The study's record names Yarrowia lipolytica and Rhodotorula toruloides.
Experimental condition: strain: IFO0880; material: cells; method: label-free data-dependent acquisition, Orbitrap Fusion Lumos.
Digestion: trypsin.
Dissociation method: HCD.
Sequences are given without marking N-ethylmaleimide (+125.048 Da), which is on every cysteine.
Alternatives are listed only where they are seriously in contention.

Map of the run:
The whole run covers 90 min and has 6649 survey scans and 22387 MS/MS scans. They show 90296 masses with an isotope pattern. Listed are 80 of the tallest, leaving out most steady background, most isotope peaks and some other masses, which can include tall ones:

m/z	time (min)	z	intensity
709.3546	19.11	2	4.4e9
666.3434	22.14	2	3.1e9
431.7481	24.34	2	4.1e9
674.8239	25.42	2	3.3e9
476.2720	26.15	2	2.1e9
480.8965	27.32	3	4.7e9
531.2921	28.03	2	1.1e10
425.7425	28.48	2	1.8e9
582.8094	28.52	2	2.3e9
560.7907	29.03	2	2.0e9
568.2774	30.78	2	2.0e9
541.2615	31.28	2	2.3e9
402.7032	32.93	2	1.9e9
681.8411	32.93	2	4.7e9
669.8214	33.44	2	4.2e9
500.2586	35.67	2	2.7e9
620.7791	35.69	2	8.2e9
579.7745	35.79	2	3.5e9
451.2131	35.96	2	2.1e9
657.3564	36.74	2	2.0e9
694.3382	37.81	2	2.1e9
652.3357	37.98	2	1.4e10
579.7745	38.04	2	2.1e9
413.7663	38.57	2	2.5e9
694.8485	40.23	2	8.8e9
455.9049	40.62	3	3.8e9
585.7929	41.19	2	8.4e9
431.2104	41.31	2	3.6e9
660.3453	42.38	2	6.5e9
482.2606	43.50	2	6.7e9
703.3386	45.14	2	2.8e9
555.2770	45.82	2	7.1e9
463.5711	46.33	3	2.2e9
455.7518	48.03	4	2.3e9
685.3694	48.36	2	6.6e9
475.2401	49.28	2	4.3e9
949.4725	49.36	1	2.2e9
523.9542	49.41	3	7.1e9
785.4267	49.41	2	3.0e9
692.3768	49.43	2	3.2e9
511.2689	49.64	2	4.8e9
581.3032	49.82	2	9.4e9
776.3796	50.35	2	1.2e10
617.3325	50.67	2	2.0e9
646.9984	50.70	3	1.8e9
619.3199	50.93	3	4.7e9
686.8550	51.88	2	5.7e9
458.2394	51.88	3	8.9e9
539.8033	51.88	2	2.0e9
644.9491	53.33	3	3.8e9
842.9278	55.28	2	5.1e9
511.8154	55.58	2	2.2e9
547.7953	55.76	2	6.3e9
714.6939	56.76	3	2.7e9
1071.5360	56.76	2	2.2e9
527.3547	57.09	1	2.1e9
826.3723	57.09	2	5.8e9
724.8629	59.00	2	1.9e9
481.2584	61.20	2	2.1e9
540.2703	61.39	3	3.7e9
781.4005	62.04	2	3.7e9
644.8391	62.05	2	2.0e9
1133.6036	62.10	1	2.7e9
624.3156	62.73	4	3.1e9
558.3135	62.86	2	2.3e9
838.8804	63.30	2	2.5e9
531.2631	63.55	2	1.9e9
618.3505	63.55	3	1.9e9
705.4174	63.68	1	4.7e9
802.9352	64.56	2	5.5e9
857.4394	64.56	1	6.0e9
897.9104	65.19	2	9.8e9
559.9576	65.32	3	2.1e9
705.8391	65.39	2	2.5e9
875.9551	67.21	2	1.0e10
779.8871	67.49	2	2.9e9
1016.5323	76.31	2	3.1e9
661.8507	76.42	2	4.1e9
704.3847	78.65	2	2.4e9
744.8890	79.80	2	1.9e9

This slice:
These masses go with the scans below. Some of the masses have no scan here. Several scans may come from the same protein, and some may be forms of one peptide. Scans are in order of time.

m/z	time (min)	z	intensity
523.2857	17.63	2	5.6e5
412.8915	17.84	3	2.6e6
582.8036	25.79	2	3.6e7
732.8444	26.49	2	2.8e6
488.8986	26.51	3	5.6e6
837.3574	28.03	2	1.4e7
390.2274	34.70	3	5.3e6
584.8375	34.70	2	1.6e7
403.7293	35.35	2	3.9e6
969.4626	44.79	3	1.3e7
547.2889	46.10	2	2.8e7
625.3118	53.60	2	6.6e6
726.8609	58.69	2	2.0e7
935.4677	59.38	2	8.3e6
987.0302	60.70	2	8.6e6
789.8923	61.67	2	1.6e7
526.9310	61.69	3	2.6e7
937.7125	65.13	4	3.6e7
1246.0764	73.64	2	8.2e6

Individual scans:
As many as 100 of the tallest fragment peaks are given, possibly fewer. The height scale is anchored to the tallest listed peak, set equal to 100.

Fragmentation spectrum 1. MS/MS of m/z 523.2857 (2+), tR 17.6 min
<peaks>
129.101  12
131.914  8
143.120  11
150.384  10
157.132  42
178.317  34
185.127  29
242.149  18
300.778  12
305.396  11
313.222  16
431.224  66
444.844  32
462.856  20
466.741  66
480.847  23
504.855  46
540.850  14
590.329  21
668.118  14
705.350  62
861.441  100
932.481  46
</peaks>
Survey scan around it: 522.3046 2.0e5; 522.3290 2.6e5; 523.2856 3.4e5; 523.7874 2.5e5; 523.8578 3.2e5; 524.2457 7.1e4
Sequence: IAGVDESARK, probability 0.90
From: U3 small nucleolar RNA-associated protein 14 (AAT19DRAFT_14891, A0A2T0A970)
Identified fragments: 861.441 -> y8 | 431.224 -> y8++ | 466.741 -> y9++ | 705.350 -> y6 | 932.481 -> y9 | 157.132 -> a2 | 185.127 -> b2 | 590.329 -> y5 | 242.149 -> b3 | 129.101 -> y1-H2O

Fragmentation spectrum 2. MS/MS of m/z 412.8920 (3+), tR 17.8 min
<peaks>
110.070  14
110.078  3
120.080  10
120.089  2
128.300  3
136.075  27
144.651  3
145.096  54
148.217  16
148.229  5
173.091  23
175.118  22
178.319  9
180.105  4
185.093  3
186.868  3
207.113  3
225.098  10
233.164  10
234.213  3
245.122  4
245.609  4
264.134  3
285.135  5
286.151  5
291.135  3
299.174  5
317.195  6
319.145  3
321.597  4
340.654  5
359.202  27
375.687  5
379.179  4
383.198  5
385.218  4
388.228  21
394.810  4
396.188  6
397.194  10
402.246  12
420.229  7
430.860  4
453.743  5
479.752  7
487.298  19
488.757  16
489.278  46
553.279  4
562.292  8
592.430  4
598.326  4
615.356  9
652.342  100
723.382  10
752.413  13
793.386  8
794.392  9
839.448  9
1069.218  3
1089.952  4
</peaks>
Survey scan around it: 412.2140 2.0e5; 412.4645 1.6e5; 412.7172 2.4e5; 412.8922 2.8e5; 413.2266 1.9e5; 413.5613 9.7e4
Sequence: LFHSHQVAAAR, probability 0.99
From: BY PROTMAP: gi|472587133|gb|EMS24632.1| Sds3-like family protein [Rhodosporidium toruloides NP11] gi|647394681|emb|CDR35914.1| RHTO0S01e10044g1_1 [Rhodosporidium toruloides] (FGENESH: predicted gene_2.442, A0A0K3C9T3)
Identified fragments: 175.118 -> y1 | 388.228 -> y4 | 487.298 -> y5 | 488.757 -> y9++ | 110.070 -> immonium H | 752.413 -> y7 | 233.164 -> a2 | 120.080 -> immonium F | 615.356 -> y6 | 839.448 -> y8 | 562.292 -> y10++ | 479.752 -> y9-H2O++ | 420.229 -> y8++ | 317.195 -> y3 | 375.687 -> b6++ | 299.174 -> internal QVA | 553.279 -> y10-H2O++ | 598.326 -> y6-NH3

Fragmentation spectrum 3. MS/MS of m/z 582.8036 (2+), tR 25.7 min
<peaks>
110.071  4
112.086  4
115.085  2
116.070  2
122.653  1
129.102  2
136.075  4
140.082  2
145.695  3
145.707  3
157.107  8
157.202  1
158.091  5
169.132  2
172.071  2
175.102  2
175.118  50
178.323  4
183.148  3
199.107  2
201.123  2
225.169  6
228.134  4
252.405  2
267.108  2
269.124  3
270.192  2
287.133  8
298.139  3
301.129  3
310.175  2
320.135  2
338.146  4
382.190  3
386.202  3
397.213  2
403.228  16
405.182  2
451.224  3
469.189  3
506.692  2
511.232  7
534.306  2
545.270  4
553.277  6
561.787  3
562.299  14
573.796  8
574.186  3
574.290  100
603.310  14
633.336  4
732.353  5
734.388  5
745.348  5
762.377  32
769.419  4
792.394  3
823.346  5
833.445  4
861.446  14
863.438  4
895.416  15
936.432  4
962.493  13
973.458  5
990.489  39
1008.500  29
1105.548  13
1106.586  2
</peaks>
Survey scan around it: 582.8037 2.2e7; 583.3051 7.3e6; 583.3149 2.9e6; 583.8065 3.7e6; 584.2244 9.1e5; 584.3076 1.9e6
Sequence: RLYEAEVER, probability 0.99
From: BY PROTMAP: gi|472587133|gb|EMS24632.1| Sds3-like family protein [Rhodosporidium toruloides NP11] gi|647394681|emb|CDR35914.1| RHTO0S01e10044g1_1 [Rhodosporidium toruloides] (FGENESH: predicted gene_2.442, A0A0K3C9T3)
Identified fragments: 574.290 -> precursor-NH3++ | 175.118 -> y1 | 990.489 -> b8 | 762.377 -> b6 | 1008.500 -> y8 | 403.228 -> y3 | 895.416 -> y7 | 861.446 -> b7 | 562.299 -> b4 | 603.310 -> y5 | 962.493 -> a8 | 157.107 -> y1-H2O | 287.133 -> y2-NH3 | 573.796 -> precursor-H2O++ | 745.348 -> b6-NH3 | 732.353 -> y6 | 158.091 -> y1-NH3 | 734.388 -> a6 | 973.458 -> b8-NH3 | 112.086 -> immonium R-NH3 | 633.336 -> b5 | 136.075 -> immonium Y | 545.270 -> b4-NH3 | 386.202 -> y3-NH3 | 270.192 -> b2 | 534.306 -> a4

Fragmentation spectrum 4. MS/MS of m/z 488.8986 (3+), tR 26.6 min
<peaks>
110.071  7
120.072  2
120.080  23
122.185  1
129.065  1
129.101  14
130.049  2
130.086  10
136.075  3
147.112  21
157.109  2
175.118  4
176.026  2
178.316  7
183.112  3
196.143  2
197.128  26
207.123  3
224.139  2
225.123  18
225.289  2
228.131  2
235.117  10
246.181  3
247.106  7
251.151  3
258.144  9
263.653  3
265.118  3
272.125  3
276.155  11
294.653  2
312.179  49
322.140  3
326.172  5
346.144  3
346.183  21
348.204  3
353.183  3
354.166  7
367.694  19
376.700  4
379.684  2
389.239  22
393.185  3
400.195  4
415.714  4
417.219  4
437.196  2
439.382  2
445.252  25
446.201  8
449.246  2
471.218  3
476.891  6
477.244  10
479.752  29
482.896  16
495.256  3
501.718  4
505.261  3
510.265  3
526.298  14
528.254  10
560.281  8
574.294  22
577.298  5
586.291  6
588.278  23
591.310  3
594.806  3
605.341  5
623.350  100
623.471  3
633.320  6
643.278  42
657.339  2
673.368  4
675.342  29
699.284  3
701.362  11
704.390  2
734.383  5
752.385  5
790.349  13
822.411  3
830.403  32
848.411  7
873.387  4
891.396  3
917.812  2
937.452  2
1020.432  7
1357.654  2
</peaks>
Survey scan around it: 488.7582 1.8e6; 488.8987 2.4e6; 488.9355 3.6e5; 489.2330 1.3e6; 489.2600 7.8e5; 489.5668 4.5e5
Sequence: RGEGQDFTEVGNR, probability 0.99
From: Proteophosphoglycan 5 (FGENESH: predicted gene_5.364, A0A0K3CDH1)
Identified fragments: 643.278 -> b6 | 675.342 -> y6 | 445.252 -> y4 | 120.080 -> immonium F | 574.294 -> y5 | 346.183 -> y3 | 482.896 -> precursor-H2O+++ | 790.349 -> b7 | 528.254 -> b5 | 446.201 -> b8++ | 1020.432 -> b9 | 400.195 -> b4 | 501.718 -> b9-H2O++ | 873.387 -> b8-H2O | 175.118 -> y1 | 322.140 -> b6++ | 891.396 -> b8 | 822.411 -> y7 | 437.196 -> b8-H2O++ | 157.109 -> y1-H2O

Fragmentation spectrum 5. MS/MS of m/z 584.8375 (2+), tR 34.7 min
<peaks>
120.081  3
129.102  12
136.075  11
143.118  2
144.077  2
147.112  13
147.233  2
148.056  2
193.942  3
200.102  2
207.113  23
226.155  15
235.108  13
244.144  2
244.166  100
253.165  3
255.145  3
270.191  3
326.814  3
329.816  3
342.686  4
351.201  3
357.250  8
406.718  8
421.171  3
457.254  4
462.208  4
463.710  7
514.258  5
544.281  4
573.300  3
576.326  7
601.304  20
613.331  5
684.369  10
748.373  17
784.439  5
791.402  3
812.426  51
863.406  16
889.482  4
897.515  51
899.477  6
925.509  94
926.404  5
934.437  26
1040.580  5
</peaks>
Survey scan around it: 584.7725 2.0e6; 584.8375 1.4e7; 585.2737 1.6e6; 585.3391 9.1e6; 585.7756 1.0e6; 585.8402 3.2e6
Sequence: LRDEVAQLPK, probability 0.99
From: BY PROTMAP: gi|472588549|gb|EMS26021.1| DUF726 domain protein [Rhodosporidium toruloides NP11] gi|647396338|emb|CDR38427.1| RHTO0S03e09406g1_1 [Rhodosporidium toruloides] (FGENESH: predicted gene_1.484, A0A0K3C703)
Identified fragments: 244.166 -> y2 | 925.509 -> b8 | 897.515 -> a8 | 812.426 -> b7 | 226.155 -> y2-H2O | 147.112 -> y1 | 129.102 -> y1-H2O | 684.369 -> b6 | 406.718 -> b7++ | 357.250 -> y3 | 576.326 -> precursor-NH3++ | 899.477 -> y8 | 613.331 -> b5 | 514.258 -> b4 | 342.686 -> b6++ | 253.165 -> b2-NH3 | 270.191 -> b2 | 200.102 -> internal AQ

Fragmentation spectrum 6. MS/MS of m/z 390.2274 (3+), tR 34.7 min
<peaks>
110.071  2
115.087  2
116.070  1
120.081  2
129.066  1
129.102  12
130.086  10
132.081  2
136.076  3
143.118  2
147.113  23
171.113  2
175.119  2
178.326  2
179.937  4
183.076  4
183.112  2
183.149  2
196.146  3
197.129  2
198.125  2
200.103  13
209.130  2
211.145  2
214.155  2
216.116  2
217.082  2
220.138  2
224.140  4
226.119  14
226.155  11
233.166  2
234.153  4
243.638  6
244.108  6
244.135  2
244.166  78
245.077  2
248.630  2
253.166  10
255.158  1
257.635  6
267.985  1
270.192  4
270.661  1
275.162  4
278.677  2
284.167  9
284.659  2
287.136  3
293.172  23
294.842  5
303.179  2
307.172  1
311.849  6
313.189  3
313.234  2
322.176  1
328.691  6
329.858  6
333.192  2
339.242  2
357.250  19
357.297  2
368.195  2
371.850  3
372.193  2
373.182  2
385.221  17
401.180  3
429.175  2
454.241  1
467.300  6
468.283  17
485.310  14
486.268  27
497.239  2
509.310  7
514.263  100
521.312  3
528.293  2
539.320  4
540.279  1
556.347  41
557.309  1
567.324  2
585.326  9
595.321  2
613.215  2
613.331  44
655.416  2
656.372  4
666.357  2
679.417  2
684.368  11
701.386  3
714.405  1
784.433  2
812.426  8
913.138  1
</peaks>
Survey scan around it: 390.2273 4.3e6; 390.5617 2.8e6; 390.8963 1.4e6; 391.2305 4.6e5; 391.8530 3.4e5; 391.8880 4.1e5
Same neutral mass as scan 5, in a different charge state and at about the same time. Shared peaks include that scan's b2, b4, b5, b6, b7, y1, y2 and y3.
Sequence: LRDEVAQLPK, probability 0.99
From: BY PROTMAP: gi|472588549|gb|EMS26021.1| DUF726 domain protein [Rhodosporidium toruloides NP11] gi|647396338|emb|CDR38427.1| RHTO0S03e09406g1_1 [Rhodosporidium toruloides] (FGENESH: predicted gene_1.484, A0A0K3C703)
Identified fragments: 514.263 -> b4 | 244.166 -> y2 | 613.331 -> b5 | 556.347 -> y5 | 486.268 -> a4 | 147.113 -> y1 | 357.250 -> y3 | 385.221 -> b3 | 468.283 -> y4-NH3 | 485.310 -> y4 | 200.103 -> internal AQ | 129.102 -> y1-H2O | 684.368 -> b6 | 226.155 -> y2-H2O | 130.086 -> y1-NH3 | 253.166 -> b2-NH3 | 812.426 -> b7 | 257.635 -> b4++ | 467.300 -> y4-H2O | 656.372 -> a6 | 270.192 -> b2 | 539.320 -> y5-NH3 | 401.180 -> internal RDE | 313.189 -> internal AQL | 211.145 -> internal LP | 784.433 -> a7 | 278.677 -> y5++ | 183.149 -> internal LP-CO | 655.416 -> y6 | 248.630 -> b4-H2O++ | 217.082 -> internal DE-CO | 497.239 -> b4-NH3 | 595.321 -> b5-H2O | 245.077 -> internal DE | 368.195 -> b3-NH3 | 143.118 -> internal VA-CO | 528.293 -> y9++ | 339.242 -> y3-H2O | 171.113 -> internal VA | 666.357 -> b6-H2O | 307.172 -> b5++

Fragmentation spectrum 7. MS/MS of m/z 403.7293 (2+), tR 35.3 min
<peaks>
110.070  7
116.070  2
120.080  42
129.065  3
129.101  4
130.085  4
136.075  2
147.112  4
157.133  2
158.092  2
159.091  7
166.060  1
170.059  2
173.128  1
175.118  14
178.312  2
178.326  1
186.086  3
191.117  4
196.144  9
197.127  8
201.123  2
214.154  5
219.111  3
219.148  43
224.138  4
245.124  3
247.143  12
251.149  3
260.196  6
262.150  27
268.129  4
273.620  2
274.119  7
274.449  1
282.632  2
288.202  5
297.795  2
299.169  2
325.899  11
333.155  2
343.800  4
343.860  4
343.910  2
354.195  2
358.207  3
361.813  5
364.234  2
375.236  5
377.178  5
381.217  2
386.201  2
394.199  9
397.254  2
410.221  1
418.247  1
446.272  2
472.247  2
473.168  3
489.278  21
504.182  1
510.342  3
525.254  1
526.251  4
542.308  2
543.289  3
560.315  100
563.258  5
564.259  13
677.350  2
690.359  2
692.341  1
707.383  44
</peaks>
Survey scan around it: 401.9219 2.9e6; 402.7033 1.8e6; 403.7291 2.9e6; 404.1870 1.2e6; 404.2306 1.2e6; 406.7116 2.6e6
Sequence: VFANLSR, probability 0.99
From: Pre-rRNA-processing protein PNO1 (FGENESH: predicted gene_6.240, A0A0K3CFV9)
Identified fragments: 560.315 -> y5 | 707.383 -> y6 | 219.148 -> a2 | 120.080 -> immonium F | 262.150 -> y2 | 489.278 -> y4 | 175.118 -> y1 | 247.143 -> b2 | 375.236 -> y3 | 191.117 -> internal FA-CO | 186.086 -> internal AN | 358.207 -> y3-NH3 | 219.111 -> internal FA | 543.289 -> y5-NH3 | 245.124 -> y2-NH3 | 472.247 -> y4-NH3 | 386.201 -> internal ANLS | 542.308 -> y5-H2O | 690.359 -> y6-NH3 | 333.155 -> internal FAN | 354.195 -> y6++ | 201.123 -> internal LS | 158.092 -> y1-NH3 | 299.169 -> internal ANL | 173.128 -> internal LS-CO

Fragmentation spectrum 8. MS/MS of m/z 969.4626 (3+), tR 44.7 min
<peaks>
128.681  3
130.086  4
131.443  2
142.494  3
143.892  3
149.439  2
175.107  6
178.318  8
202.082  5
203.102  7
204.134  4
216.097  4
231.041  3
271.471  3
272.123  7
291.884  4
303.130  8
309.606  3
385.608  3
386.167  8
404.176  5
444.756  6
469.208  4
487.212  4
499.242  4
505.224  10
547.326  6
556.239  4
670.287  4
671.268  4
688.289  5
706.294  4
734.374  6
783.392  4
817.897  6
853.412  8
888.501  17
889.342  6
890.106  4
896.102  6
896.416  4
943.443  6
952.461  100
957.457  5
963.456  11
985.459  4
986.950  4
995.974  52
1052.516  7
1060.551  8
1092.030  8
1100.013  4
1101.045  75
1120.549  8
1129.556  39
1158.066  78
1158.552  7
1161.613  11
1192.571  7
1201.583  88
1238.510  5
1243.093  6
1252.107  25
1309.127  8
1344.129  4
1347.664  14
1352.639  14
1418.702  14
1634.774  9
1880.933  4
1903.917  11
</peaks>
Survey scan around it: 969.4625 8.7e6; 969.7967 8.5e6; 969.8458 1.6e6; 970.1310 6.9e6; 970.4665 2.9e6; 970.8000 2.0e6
Sequence: TTSNTSGGPLSPTASEAGETGDGQRPFVGK, probability 0.99
From: High-temperature-induced dauer-formation protein-domain containing protein (FGENESH: predicted gene_5.70, A0A0K3CA81)
Identified fragments: 952.461 -> y19++ | 1201.583 -> b13 | 1158.066 -> y24++ | 1101.045 -> y22++ | 995.974 -> y20++ | 1129.556 -> y23++ | 1252.107 -> y26++ | 888.501 -> y8 | 1418.702 -> y14 | 1347.664 -> y13 | 1352.639 -> y28++ | 1903.917 -> y19 | 963.456 -> precursor-H2O+++ | 1161.613 -> y11 | 505.224 -> b5 | 1634.774 -> y16 | 1309.127 -> y27++ | 853.412 -> y17++ | 303.130 -> internal TSN | 1120.549 -> y23-H2O++ | 386.167 -> b4-H2O | 1060.551 -> y10 | 1092.030 -> y22-H2O++ | 203.102 -> b2 | 1192.571 -> y25-H2O++ | 1052.516 -> y21++ | 272.123 -> b3-H2O | 444.756 -> y8++ | 547.326 -> y5 | 175.107 -> a2 | 817.897 -> y16++ | 1243.093 -> y26-H2O++ | 202.082 -> internal SN | 404.176 -> b4 | 688.289 -> b8-H2O | 487.212 -> b5-H2O | 130.086 -> y1-NH3 | 985.459 -> b11-H2O | 1344.129 -> y28-NH3++ | 706.294 -> b8 | 204.134 -> y2 | 216.097 -> internal NT

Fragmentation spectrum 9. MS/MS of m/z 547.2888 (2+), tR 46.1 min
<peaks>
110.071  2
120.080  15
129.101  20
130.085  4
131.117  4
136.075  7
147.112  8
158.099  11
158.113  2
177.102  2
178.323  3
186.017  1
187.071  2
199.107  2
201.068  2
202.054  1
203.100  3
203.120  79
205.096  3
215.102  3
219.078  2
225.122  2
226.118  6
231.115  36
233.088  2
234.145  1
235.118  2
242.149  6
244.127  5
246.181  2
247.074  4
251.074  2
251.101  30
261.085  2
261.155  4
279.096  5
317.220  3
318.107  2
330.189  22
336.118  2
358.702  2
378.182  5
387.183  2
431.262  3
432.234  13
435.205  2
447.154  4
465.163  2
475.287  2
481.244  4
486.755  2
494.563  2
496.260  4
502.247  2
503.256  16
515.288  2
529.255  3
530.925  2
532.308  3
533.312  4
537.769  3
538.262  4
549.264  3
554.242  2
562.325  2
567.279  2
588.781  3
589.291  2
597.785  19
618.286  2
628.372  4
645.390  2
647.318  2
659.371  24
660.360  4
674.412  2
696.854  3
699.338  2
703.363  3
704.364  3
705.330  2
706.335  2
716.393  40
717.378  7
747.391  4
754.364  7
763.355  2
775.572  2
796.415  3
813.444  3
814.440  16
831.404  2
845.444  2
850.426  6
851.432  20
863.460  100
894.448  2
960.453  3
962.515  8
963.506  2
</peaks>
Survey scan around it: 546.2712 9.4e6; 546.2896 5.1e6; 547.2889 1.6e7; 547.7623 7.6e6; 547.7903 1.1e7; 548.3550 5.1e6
Sequence: MVFGPSSAAVK, probability 0.99
From: U3 small nucleolar RNA-associated protein 14 (AAT19DRAFT_14891, A0A2T0A970)
Identified fragments: 863.460 -> y9 | 203.120 -> a2 | 716.393 -> y8 | 231.115 -> b2 | 659.371 -> y7 | 330.189 -> y7++ | 129.101 -> y1-H2O | 120.080 -> immonium F | 432.234 -> y9++ | 962.515 -> y10 | 147.112 -> y1 | 242.149 -> internal AAV | 378.182 -> b3 | 130.085 -> y1-NH3 | 205.096 -> internal FG | 317.220 -> y3 | 475.287 -> y5 | 562.325 -> y6 | 177.102 -> internal FG-CO | 435.205 -> b4 | 845.444 -> y9-H2O | 246.181 -> y2 | 358.702 -> y8++

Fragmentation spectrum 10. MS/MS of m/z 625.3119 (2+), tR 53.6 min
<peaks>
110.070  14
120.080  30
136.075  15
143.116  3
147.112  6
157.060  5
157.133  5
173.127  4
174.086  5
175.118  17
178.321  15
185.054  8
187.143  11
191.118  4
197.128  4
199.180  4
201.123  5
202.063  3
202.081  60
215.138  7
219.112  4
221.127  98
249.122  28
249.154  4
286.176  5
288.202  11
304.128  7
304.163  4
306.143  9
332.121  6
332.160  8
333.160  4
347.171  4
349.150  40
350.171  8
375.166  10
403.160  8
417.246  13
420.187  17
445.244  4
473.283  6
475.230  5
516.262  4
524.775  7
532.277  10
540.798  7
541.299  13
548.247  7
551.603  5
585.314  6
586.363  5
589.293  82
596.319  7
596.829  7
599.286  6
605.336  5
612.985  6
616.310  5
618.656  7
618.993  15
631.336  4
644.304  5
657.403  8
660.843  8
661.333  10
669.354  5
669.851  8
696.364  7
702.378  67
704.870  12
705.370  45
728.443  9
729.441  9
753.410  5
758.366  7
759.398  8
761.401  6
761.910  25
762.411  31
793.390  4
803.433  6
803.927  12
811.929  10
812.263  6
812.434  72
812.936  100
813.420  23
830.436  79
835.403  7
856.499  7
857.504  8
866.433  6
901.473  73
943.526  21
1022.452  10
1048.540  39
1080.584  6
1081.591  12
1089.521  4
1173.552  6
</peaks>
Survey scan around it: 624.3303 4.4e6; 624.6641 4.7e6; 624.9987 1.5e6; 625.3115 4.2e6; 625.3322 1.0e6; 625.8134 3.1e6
Sequence: SNFAQLGDEIR, probability 0.99
From: Ribulose-phosphate 3-epimerase (FGENESH: predicted gene_8.496, A0A0K3CK46)
Identified fragments: 589.293 -> y5 | 830.436 -> y7 | 901.473 -> y8 | 702.378 -> y6 | 202.081 -> b2 | 349.150 -> b3 | 1048.540 -> y9 | 120.080 -> immonium F | 175.118 -> y1 | 420.187 -> b4 | 417.246 -> y3 | 288.202 -> y2 | 661.333 -> b6 | 532.277 -> y4 | 185.054 -> b2-NH3 | 403.160 -> b4-NH3 | 524.775 -> y9++ | 548.247 -> b5 | 332.121 -> b3-NH3 | 616.310 -> precursor-H2O++ | 644.304 -> b6-NH3 | 174.086 -> a2 | 516.262 -> y9-NH3++ | 219.112 -> internal FA | 347.171 -> internal FAQ | 191.118 -> internal FA-CO

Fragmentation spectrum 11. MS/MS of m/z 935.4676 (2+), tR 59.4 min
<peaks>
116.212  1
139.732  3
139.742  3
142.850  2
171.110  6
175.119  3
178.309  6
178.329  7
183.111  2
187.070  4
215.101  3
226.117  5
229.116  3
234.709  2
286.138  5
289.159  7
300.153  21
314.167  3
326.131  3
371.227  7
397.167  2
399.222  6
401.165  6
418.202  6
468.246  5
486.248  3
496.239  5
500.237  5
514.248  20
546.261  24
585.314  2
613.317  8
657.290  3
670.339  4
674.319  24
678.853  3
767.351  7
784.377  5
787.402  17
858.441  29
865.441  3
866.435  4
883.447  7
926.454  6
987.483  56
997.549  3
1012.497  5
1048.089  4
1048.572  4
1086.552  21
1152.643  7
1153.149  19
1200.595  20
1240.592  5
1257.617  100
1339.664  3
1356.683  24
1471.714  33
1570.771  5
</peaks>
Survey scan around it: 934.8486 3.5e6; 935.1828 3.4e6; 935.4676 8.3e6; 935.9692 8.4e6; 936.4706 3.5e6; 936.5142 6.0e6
Sequence: LGEVDVGNVEALQGAENR, probability 0.99
From: FGENESH: predicted gene_8.76 protein (FGENESH: predicted gene_8.76, A0A0K3CIQ4)
Identified fragments: 1257.617 -> y12 | 987.483 -> y9 | 1471.714 -> y14 | 858.441 -> y8 | 1356.683 -> y13 | 674.319 -> y6 | 546.261 -> y5 | 300.153 -> b3 | 1086.552 -> y10 | 1200.595 -> y11 | 514.248 -> b5 | 787.402 -> y7 | 613.317 -> b6 | 767.351 -> b8-NH3 | 883.447 -> b9 | 289.159 -> y2 | 371.227 -> a4 | 401.165 -> internal GEVD | 171.110 -> b2 | 926.454 -> precursor-H2O++ | 418.202 -> y3 | 399.222 -> b4 | 286.138 -> internal GEV | 1240.592 -> y12-NH3 | 784.377 -> b8 | 1570.771 -> y15 | 1012.497 -> b10 | 496.239 -> b5-H2O | 187.070 -> internal GE | 670.339 -> b7 | 1339.664 -> y13-NH3 | 657.290 -> y6-NH3 | 215.101 -> internal VD | 229.116 -> internal EV | 865.441 -> b9-H2O | 678.853 -> y13++ | 175.119 -> y1

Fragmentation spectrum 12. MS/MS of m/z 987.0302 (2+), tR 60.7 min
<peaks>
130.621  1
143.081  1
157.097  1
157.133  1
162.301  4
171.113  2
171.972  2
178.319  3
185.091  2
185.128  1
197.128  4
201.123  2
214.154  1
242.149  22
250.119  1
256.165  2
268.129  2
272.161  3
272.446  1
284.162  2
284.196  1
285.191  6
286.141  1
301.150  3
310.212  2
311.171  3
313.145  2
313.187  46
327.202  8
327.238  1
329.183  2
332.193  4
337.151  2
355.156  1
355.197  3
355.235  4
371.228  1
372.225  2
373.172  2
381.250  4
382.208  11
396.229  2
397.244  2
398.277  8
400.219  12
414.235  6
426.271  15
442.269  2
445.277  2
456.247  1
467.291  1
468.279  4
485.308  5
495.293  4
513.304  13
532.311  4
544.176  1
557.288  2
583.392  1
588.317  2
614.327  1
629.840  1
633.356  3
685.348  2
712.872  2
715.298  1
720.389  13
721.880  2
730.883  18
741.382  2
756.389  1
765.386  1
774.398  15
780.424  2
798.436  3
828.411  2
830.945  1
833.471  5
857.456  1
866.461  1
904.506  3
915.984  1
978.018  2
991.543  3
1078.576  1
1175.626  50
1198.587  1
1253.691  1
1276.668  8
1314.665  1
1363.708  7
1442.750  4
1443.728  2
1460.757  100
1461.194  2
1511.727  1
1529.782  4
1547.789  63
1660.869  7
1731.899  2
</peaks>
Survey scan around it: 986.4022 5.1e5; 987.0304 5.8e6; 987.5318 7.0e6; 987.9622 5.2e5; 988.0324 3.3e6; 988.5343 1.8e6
Sequence: AAVAISPSTPSSAISTSLGQK, probability 0.99
From: Ribulose-phosphate 3-epimerase (FGENESH: predicted gene_8.496, A0A0K3CK46)
Identified fragments: 1460.757 -> y15 | 1547.789 -> y16 | 1175.626 -> y12 | 313.187 -> b4 | 242.149 -> b3 | 730.883 -> y15++ | 426.271 -> b5 | 774.398 -> y16++ | 513.304 -> b6 | 720.389 -> y7 | 398.277 -> a5 | 1276.668 -> y13 | 1660.869 -> y17 | 1363.708 -> y14 | 285.191 -> a4 | 833.471 -> y8 | 485.308 -> a6 | 332.193 -> y3 | 1442.750 -> y15-H2O | 532.311 -> y5 | 495.293 -> b6-H2O | 355.235 -> internal AVAI | 1529.782 -> y16-H2O | 904.506 -> y9 | 272.161 -> internal AIS | 633.356 -> y6 | 798.436 -> b9 | 991.543 -> y10 | 780.424 -> b9-H2O | 268.129 -> internal PST-H2O | 978.018 -> precursor-H2O++ | 588.317 -> y12++ | 1731.899 -> y18 | 721.880 -> y15-H2O++ | 445.277 -> y4 | 171.113 -> internal AV | 201.123 -> internal IS | 373.172 -> internal SPST | 185.091 -> internal SP | 1443.728 -> y15-NH3 | 629.840 -> y13-H2O++ | 866.461 -> y18++ | 143.081 -> b2 | 1078.576 -> y11 | 765.386 -> y16-H2O++ | 857.456 -> y18-H2O++ | 284.196 -> internal VAI | 830.945 -> y17++ | 214.154 -> a3 | 157.133 -> internal AI-CO | 157.097 -> internal SP-CO | 456.247 -> internal PSSAI | 286.141 -> internal PST | 371.228 -> internal VAIS | 185.128 -> internal AI

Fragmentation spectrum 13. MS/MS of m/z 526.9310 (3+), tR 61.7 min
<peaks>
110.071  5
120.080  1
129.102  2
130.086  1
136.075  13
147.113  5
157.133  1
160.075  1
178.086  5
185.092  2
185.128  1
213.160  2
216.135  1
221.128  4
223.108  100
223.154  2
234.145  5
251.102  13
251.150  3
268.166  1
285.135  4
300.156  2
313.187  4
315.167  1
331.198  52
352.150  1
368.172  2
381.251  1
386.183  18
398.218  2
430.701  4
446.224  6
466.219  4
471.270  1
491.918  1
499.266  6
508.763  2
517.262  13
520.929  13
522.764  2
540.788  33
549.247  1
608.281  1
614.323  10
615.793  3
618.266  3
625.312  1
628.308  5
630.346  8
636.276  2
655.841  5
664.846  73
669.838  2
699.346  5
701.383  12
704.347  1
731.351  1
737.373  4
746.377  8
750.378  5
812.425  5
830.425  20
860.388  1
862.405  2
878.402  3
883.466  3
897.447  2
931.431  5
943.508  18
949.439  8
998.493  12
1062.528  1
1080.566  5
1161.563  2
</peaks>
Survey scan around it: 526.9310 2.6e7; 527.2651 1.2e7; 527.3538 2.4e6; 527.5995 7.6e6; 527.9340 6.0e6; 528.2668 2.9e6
Sequence: SYTFHIEALADPSK, probability 0.99
From: Ribulose-phosphate 3-epimerase (FGENESH: predicted gene_8.496, A0A0K3CK46)
Identified fragments: 223.108 -> a2 | 664.846 -> y12++ | 331.198 -> y3 | 540.788 -> y10++ | 830.425 -> y8 | 943.508 -> y9 | 386.183 -> internal TFH | 517.262 -> y5 | 520.929 -> precursor-H2O+++ | 251.102 -> b2 | 136.075 -> immonium Y | 701.383 -> y7 | 614.323 -> y11++ | 746.377 -> y13++ | 949.439 -> b8 | 630.346 -> y6 | 499.266 -> internal TFHI | 446.224 -> y4 | 110.071 -> immonium H | 931.431 -> b8-H2O | 1080.566 -> y10 | 234.145 -> y2 | 655.841 -> y12-H2O++ | 147.113 -> y1 | 466.219 -> b8-H2O++ | 737.373 -> y13-H2O++ | 285.135 -> internal FH | 430.701 -> b7-H2O++ | 313.187 -> y3-H2O | 615.793 -> b11-H2O++ | 618.266 -> b5-H2O | 251.150 -> internal HI | 878.402 -> b7 | 368.172 -> internal TFH-H2O | 129.102 -> y1-H2O | 522.764 -> b9-H2O++ | 636.276 -> b5 | 185.092 -> internal PS | 300.156 -> internal LAD | 223.154 -> internal HI-CO | 398.218 -> internal FHI | 120.080 -> immonium F | 352.150 -> b3 | 1062.528 -> b9 | 130.086 -> y1-NH3 | 157.133 -> internal AL-CO | 860.388 -> b7-H2O | 216.135 -> y2-H2O | 731.351 -> b6-H2O | 185.128 -> internal AL | 549.247 -> internal YTFH | 608.281 -> a5

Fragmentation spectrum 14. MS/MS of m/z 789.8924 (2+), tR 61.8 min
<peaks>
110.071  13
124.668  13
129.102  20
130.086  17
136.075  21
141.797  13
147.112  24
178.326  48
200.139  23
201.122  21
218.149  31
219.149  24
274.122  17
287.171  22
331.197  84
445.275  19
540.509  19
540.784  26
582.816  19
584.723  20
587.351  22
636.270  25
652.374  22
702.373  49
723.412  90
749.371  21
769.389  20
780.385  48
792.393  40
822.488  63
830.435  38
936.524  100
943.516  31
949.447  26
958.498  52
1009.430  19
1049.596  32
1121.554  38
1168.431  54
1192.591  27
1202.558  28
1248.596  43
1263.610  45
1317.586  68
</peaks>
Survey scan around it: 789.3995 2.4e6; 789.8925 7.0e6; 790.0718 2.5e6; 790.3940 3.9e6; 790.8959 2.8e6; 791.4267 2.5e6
The same neutral mass as scan 13, at another charge and at about the same time. Shared peaks include scan 13's b5, b8, y1, y3, y8, y9 and y10++.
Sequence: SYTFHIEALADPSK, probability 0.90
From: Ribulose-phosphate 3-epimerase (FGENESH: predicted gene_8.496, A0A0K3CK46)
Identified fragments: 331.197 -> y3 | 1248.596 -> b11 | 830.435 -> y8 | 943.516 -> y9 | 540.784 -> y10++ | 949.447 -> b8 | 636.270 -> b5 | 147.112 -> y1 | 136.075 -> immonium Y | 749.371 -> b6 | 129.102 -> y1-H2O | 130.086 -> y1-NH3 | 110.071 -> immonium H

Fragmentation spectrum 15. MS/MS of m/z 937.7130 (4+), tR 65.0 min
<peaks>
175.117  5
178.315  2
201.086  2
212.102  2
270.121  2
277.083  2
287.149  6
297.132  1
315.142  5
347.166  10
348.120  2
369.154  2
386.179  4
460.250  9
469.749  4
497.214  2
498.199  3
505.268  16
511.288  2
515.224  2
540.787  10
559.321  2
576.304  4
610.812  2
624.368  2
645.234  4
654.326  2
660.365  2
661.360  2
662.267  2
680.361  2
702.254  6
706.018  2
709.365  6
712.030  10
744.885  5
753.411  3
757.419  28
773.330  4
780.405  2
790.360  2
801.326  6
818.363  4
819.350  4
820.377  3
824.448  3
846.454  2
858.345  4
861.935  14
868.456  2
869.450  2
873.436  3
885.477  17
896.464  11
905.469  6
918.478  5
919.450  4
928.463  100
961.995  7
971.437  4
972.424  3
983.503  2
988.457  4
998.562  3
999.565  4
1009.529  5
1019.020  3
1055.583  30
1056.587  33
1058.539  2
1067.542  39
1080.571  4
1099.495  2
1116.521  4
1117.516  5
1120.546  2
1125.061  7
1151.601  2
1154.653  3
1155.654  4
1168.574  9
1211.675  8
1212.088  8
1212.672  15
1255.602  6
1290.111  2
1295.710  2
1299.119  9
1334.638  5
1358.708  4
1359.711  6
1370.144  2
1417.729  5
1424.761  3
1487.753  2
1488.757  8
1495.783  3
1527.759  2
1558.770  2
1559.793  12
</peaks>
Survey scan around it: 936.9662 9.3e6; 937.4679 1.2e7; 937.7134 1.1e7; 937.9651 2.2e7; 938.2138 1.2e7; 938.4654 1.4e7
Sequence: TPIAQLEANAAASSSSDPNSLSFAPVTHHNASGLTQR, probability 0.99
From: Pre-rRNA-processing protein PNO1 (FGENESH: predicted gene_6.240, A0A0K3CFV9)
Identified fragments: 1067.542 -> y20++ | 861.935 -> y16++ | 712.030 -> y20+++ | 1299.119 -> y25++ | 1168.574 -> y22++ | 1212.088 -> y23++ | 1488.757 -> y14 | 1125.061 -> y21++ | 961.995 -> y18++ | 709.365 -> y13++ | 1255.602 -> y24++ | 1334.638 -> y26++ | 918.478 -> y17++ | 1009.529 -> b10 | 175.117 -> y1 | 1417.729 -> y13 | 744.885 -> y14++ | 1080.571 -> b11 | 753.411 -> b7 | 1019.020 -> y19++ | 824.448 -> b8 | 1058.539 -> y20-H2O++ | 1120.546 -> y10 | 983.503 -> y9 | 1370.144 -> y27++ | 624.368 -> b6 | 1290.111 -> y25-H2O++ | 511.288 -> b5 | 1151.601 -> b12 | 661.360 -> y6

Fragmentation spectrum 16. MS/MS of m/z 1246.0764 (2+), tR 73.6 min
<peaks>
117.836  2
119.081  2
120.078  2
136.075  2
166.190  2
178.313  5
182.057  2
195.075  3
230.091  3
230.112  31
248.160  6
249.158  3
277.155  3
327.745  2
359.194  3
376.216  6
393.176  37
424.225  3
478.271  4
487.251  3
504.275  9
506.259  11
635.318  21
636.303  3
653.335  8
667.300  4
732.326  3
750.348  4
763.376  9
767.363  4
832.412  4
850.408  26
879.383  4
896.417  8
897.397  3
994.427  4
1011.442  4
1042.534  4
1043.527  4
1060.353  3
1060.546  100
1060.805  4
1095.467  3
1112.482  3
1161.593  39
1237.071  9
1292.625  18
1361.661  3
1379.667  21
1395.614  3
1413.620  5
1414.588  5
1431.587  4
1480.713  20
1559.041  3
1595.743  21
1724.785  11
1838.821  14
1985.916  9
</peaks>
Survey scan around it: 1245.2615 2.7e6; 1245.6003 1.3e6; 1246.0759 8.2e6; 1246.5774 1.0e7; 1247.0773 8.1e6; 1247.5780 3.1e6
Sequence: TQYLFNEDTSMTPLSQMQQTK, probability 0.99
From: BY PROTMAP: gi|472588549|gb|EMS26021.1| DUF726 domain protein [Rhodosporidium toruloides NP11] gi|647396338|emb|CDR38427.1| RHTO0S03e09406g1_1 [Rhodosporidium toruloides] (FGENESH: predicted gene_1.484, A0A0K3C703)
Identified fragments: 1060.546 -> y9 | 1161.593 -> y10 | 393.176 -> b3 | 230.112 -> b2 | 850.408 -> y7 | 1379.667 -> y12 | 635.318 -> y5 | 1595.743 -> y14 | 1480.713 -> y13 | 1292.625 -> y11 | 1838.821 -> y16 | 506.259 -> b4 | 1724.785 -> y15 | 1985.916 -> y17 | 1237.071 -> precursor-H2O++ | 763.376 -> y6 | 504.275 -> y4 | 896.417 -> b7 | 653.335 -> b5 | 376.216 -> y3 | 248.160 -> y2 | 1414.588 -> b12-NH3 | 1043.527 -> y9-NH3 | 750.348 -> b6-NH3 | 767.363 -> b6 | 994.427 -> b8-NH3 | 879.383 -> b7-NH3 | 1011.442 -> b8 | 1042.534 -> y9-H2O | 487.251 -> y4-NH3 | 1095.467 -> b9-NH3 | 277.155 -> internal YL | 249.158 -> internal YL-CO | 424.225 -> internal YLF | 1112.482 -> b9 | 359.194 -> y3-NH3 | 636.303 -> b5-NH3 | 1361.661 -> y12-H2O | 136.075 -> immonium Y | 120.078 -> immonium F

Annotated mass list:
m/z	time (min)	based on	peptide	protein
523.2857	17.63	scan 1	IAGVDESARK	U3 small nucleolar RNA-associated protein 14 (A0A2T0A970)
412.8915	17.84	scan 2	LFHSHQVAAAR	BY PROTMAP: gi|472587133|gb|EMS24632.1| Sds3-like family protein [Rhodosporidium toruloides NP11] gi|647394681|emb|CDR35914.1| RHTO0S01e10044g1_1 [Rhodosporidium toruloides] (A0A0K3C9T3)
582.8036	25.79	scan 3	RLYEAEVER	BY PROTMAP: gi|472587133|gb|EMS24632.1| Sds3-like family protein [Rhodosporidium toruloides NP11] gi|647394681|emb|CDR35914.1| RHTO0S01e10044g1_1 [Rhodosporidium toruloides] (A0A0K3C9T3)
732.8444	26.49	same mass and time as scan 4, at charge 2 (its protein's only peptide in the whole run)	RGEGQDFTEVGNR	Proteophosphoglycan 5 (A0A0K3CDH1) (rests on one peptide)
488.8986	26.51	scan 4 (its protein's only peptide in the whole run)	RGEGQDFTEVGNR	Proteophosphoglycan 5 (A0A0K3CDH1) (rests on one peptide)
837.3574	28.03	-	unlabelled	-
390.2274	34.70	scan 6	LRDEVAQLPK	BY PROTMAP: gi|472588549|gb|EMS26021.1| DUF726 domain protein [Rhodosporidium toruloides NP11] gi|647396338|emb|CDR38427.1| RHTO0S03e09406g1_1 [Rhodosporidium toruloides] (A0A0K3C703)
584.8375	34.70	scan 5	LRDEVAQLPK	BY PROTMAP: gi|472588549|gb|EMS26021.1| DUF726 domain protein [Rhodosporidium toruloides NP11] gi|647396338|emb|CDR38427.1| RHTO0S03e09406g1_1 [Rhodosporidium toruloides] (A0A0K3C703)
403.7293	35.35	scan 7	VFANLSR	Pre-rRNA-processing protein PNO1 (A0A0K3CFV9)
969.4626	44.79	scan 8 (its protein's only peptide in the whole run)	TTSNTSGGPLSPTASEAGETGDGQRPFVGK	High-temperature-induced dauer-formation protein-domain containing protein (A0A0K3CA81) (rests on one peptide)
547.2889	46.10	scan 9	MVFGPSSAAVK	U3 small nucleolar RNA-associated protein 14 (A0A2T0A970)
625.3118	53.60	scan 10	SNFAQLGDEIR	Ribulose-phosphate 3-epimerase (A0A0K3CK46)
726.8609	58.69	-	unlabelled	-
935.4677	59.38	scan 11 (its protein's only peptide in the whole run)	LGEVDVGNVEALQGAENR	FGENESH: predicted gene_8.76 protein (A0A0K3CIQ4) (rests on one peptide)
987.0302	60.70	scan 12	AAVAISPSTPSSAISTSLGQK	Ribulose-phosphate 3-epimerase (A0A0K3CK46)
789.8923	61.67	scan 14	SYTFHIEALADPSK	Ribulose-phosphate 3-epimerase (A0A0K3CK46)
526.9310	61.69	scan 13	SYTFHIEALADPSK	Ribulose-phosphate 3-epimerase (A0A0K3CK46)
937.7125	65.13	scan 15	TPIAQLEANAAASSSSDPNSLSFAPVTHHNASGLTQR	Pre-rRNA-processing protein PNO1 (A0A0K3CFV9)
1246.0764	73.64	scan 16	TQYLFNEDTSMTPLSQMQQTK	BY PROTMAP: gi|472588549|gb|EMS26021.1| DUF726 domain protein [Rhodosporidium toruloides NP11] gi|647396338|emb|CDR38427.1| RHTO0S03e09406g1_1 [Rhodosporidium toruloides] (A0A0K3C703)

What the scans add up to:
- Scans 1 and 9: 2 peptides of U3 small nucleolar RNA-associated protein 14 (AAT19DRAFT_14891, A0A2T0A970). These scans cover residues 740-750 and 999-1008 of its 1084 residues.
- Scans 2 and 3: 2 peptides of BY PROTMAP: gi|472587133|gb|EMS24632.1| Sds3-like family protein [Rhodosporidium toruloides NP11] gi|647394681|emb|CDR35914.1| RHTO0S01e10044g1_1 [Rhodosporidium toruloides] (FGENESH: predicted gene_2.442, A0A0K3C9T3). These scans cover residues 122-141 of its 358 residues.
- Scans 5, 6 and 16: 2 peptides of BY PROTMAP: gi|472588549|gb|EMS26021.1| DUF726 domain protein [Rhodosporidium toruloides NP11] gi|647396338|emb|CDR38427.1| RHTO0S03e09406g1_1 [Rhodosporidium toruloides] (FGENESH: predicted gene_1.484, A0A0K3C703). These scans cover residues 125-145 and 1005-1014 of its 1231 residues.
- Scans 7 and 15: 2 peptides of Pre-rRNA-processing protein PNO1 (FGENESH: predicted gene_6.240, A0A0K3CFV9). These scans cover residues 128-164 and 326-332 of its 341 residues.
- Scans 10, 12, 13 and 14: 3 peptides of Ribulose-phosphate 3-epimerase (FGENESH: predicted gene_8.496, A0A0K3CK46). These scans cover residues 17-27, 92-105 and 120-140 of its 239 residues.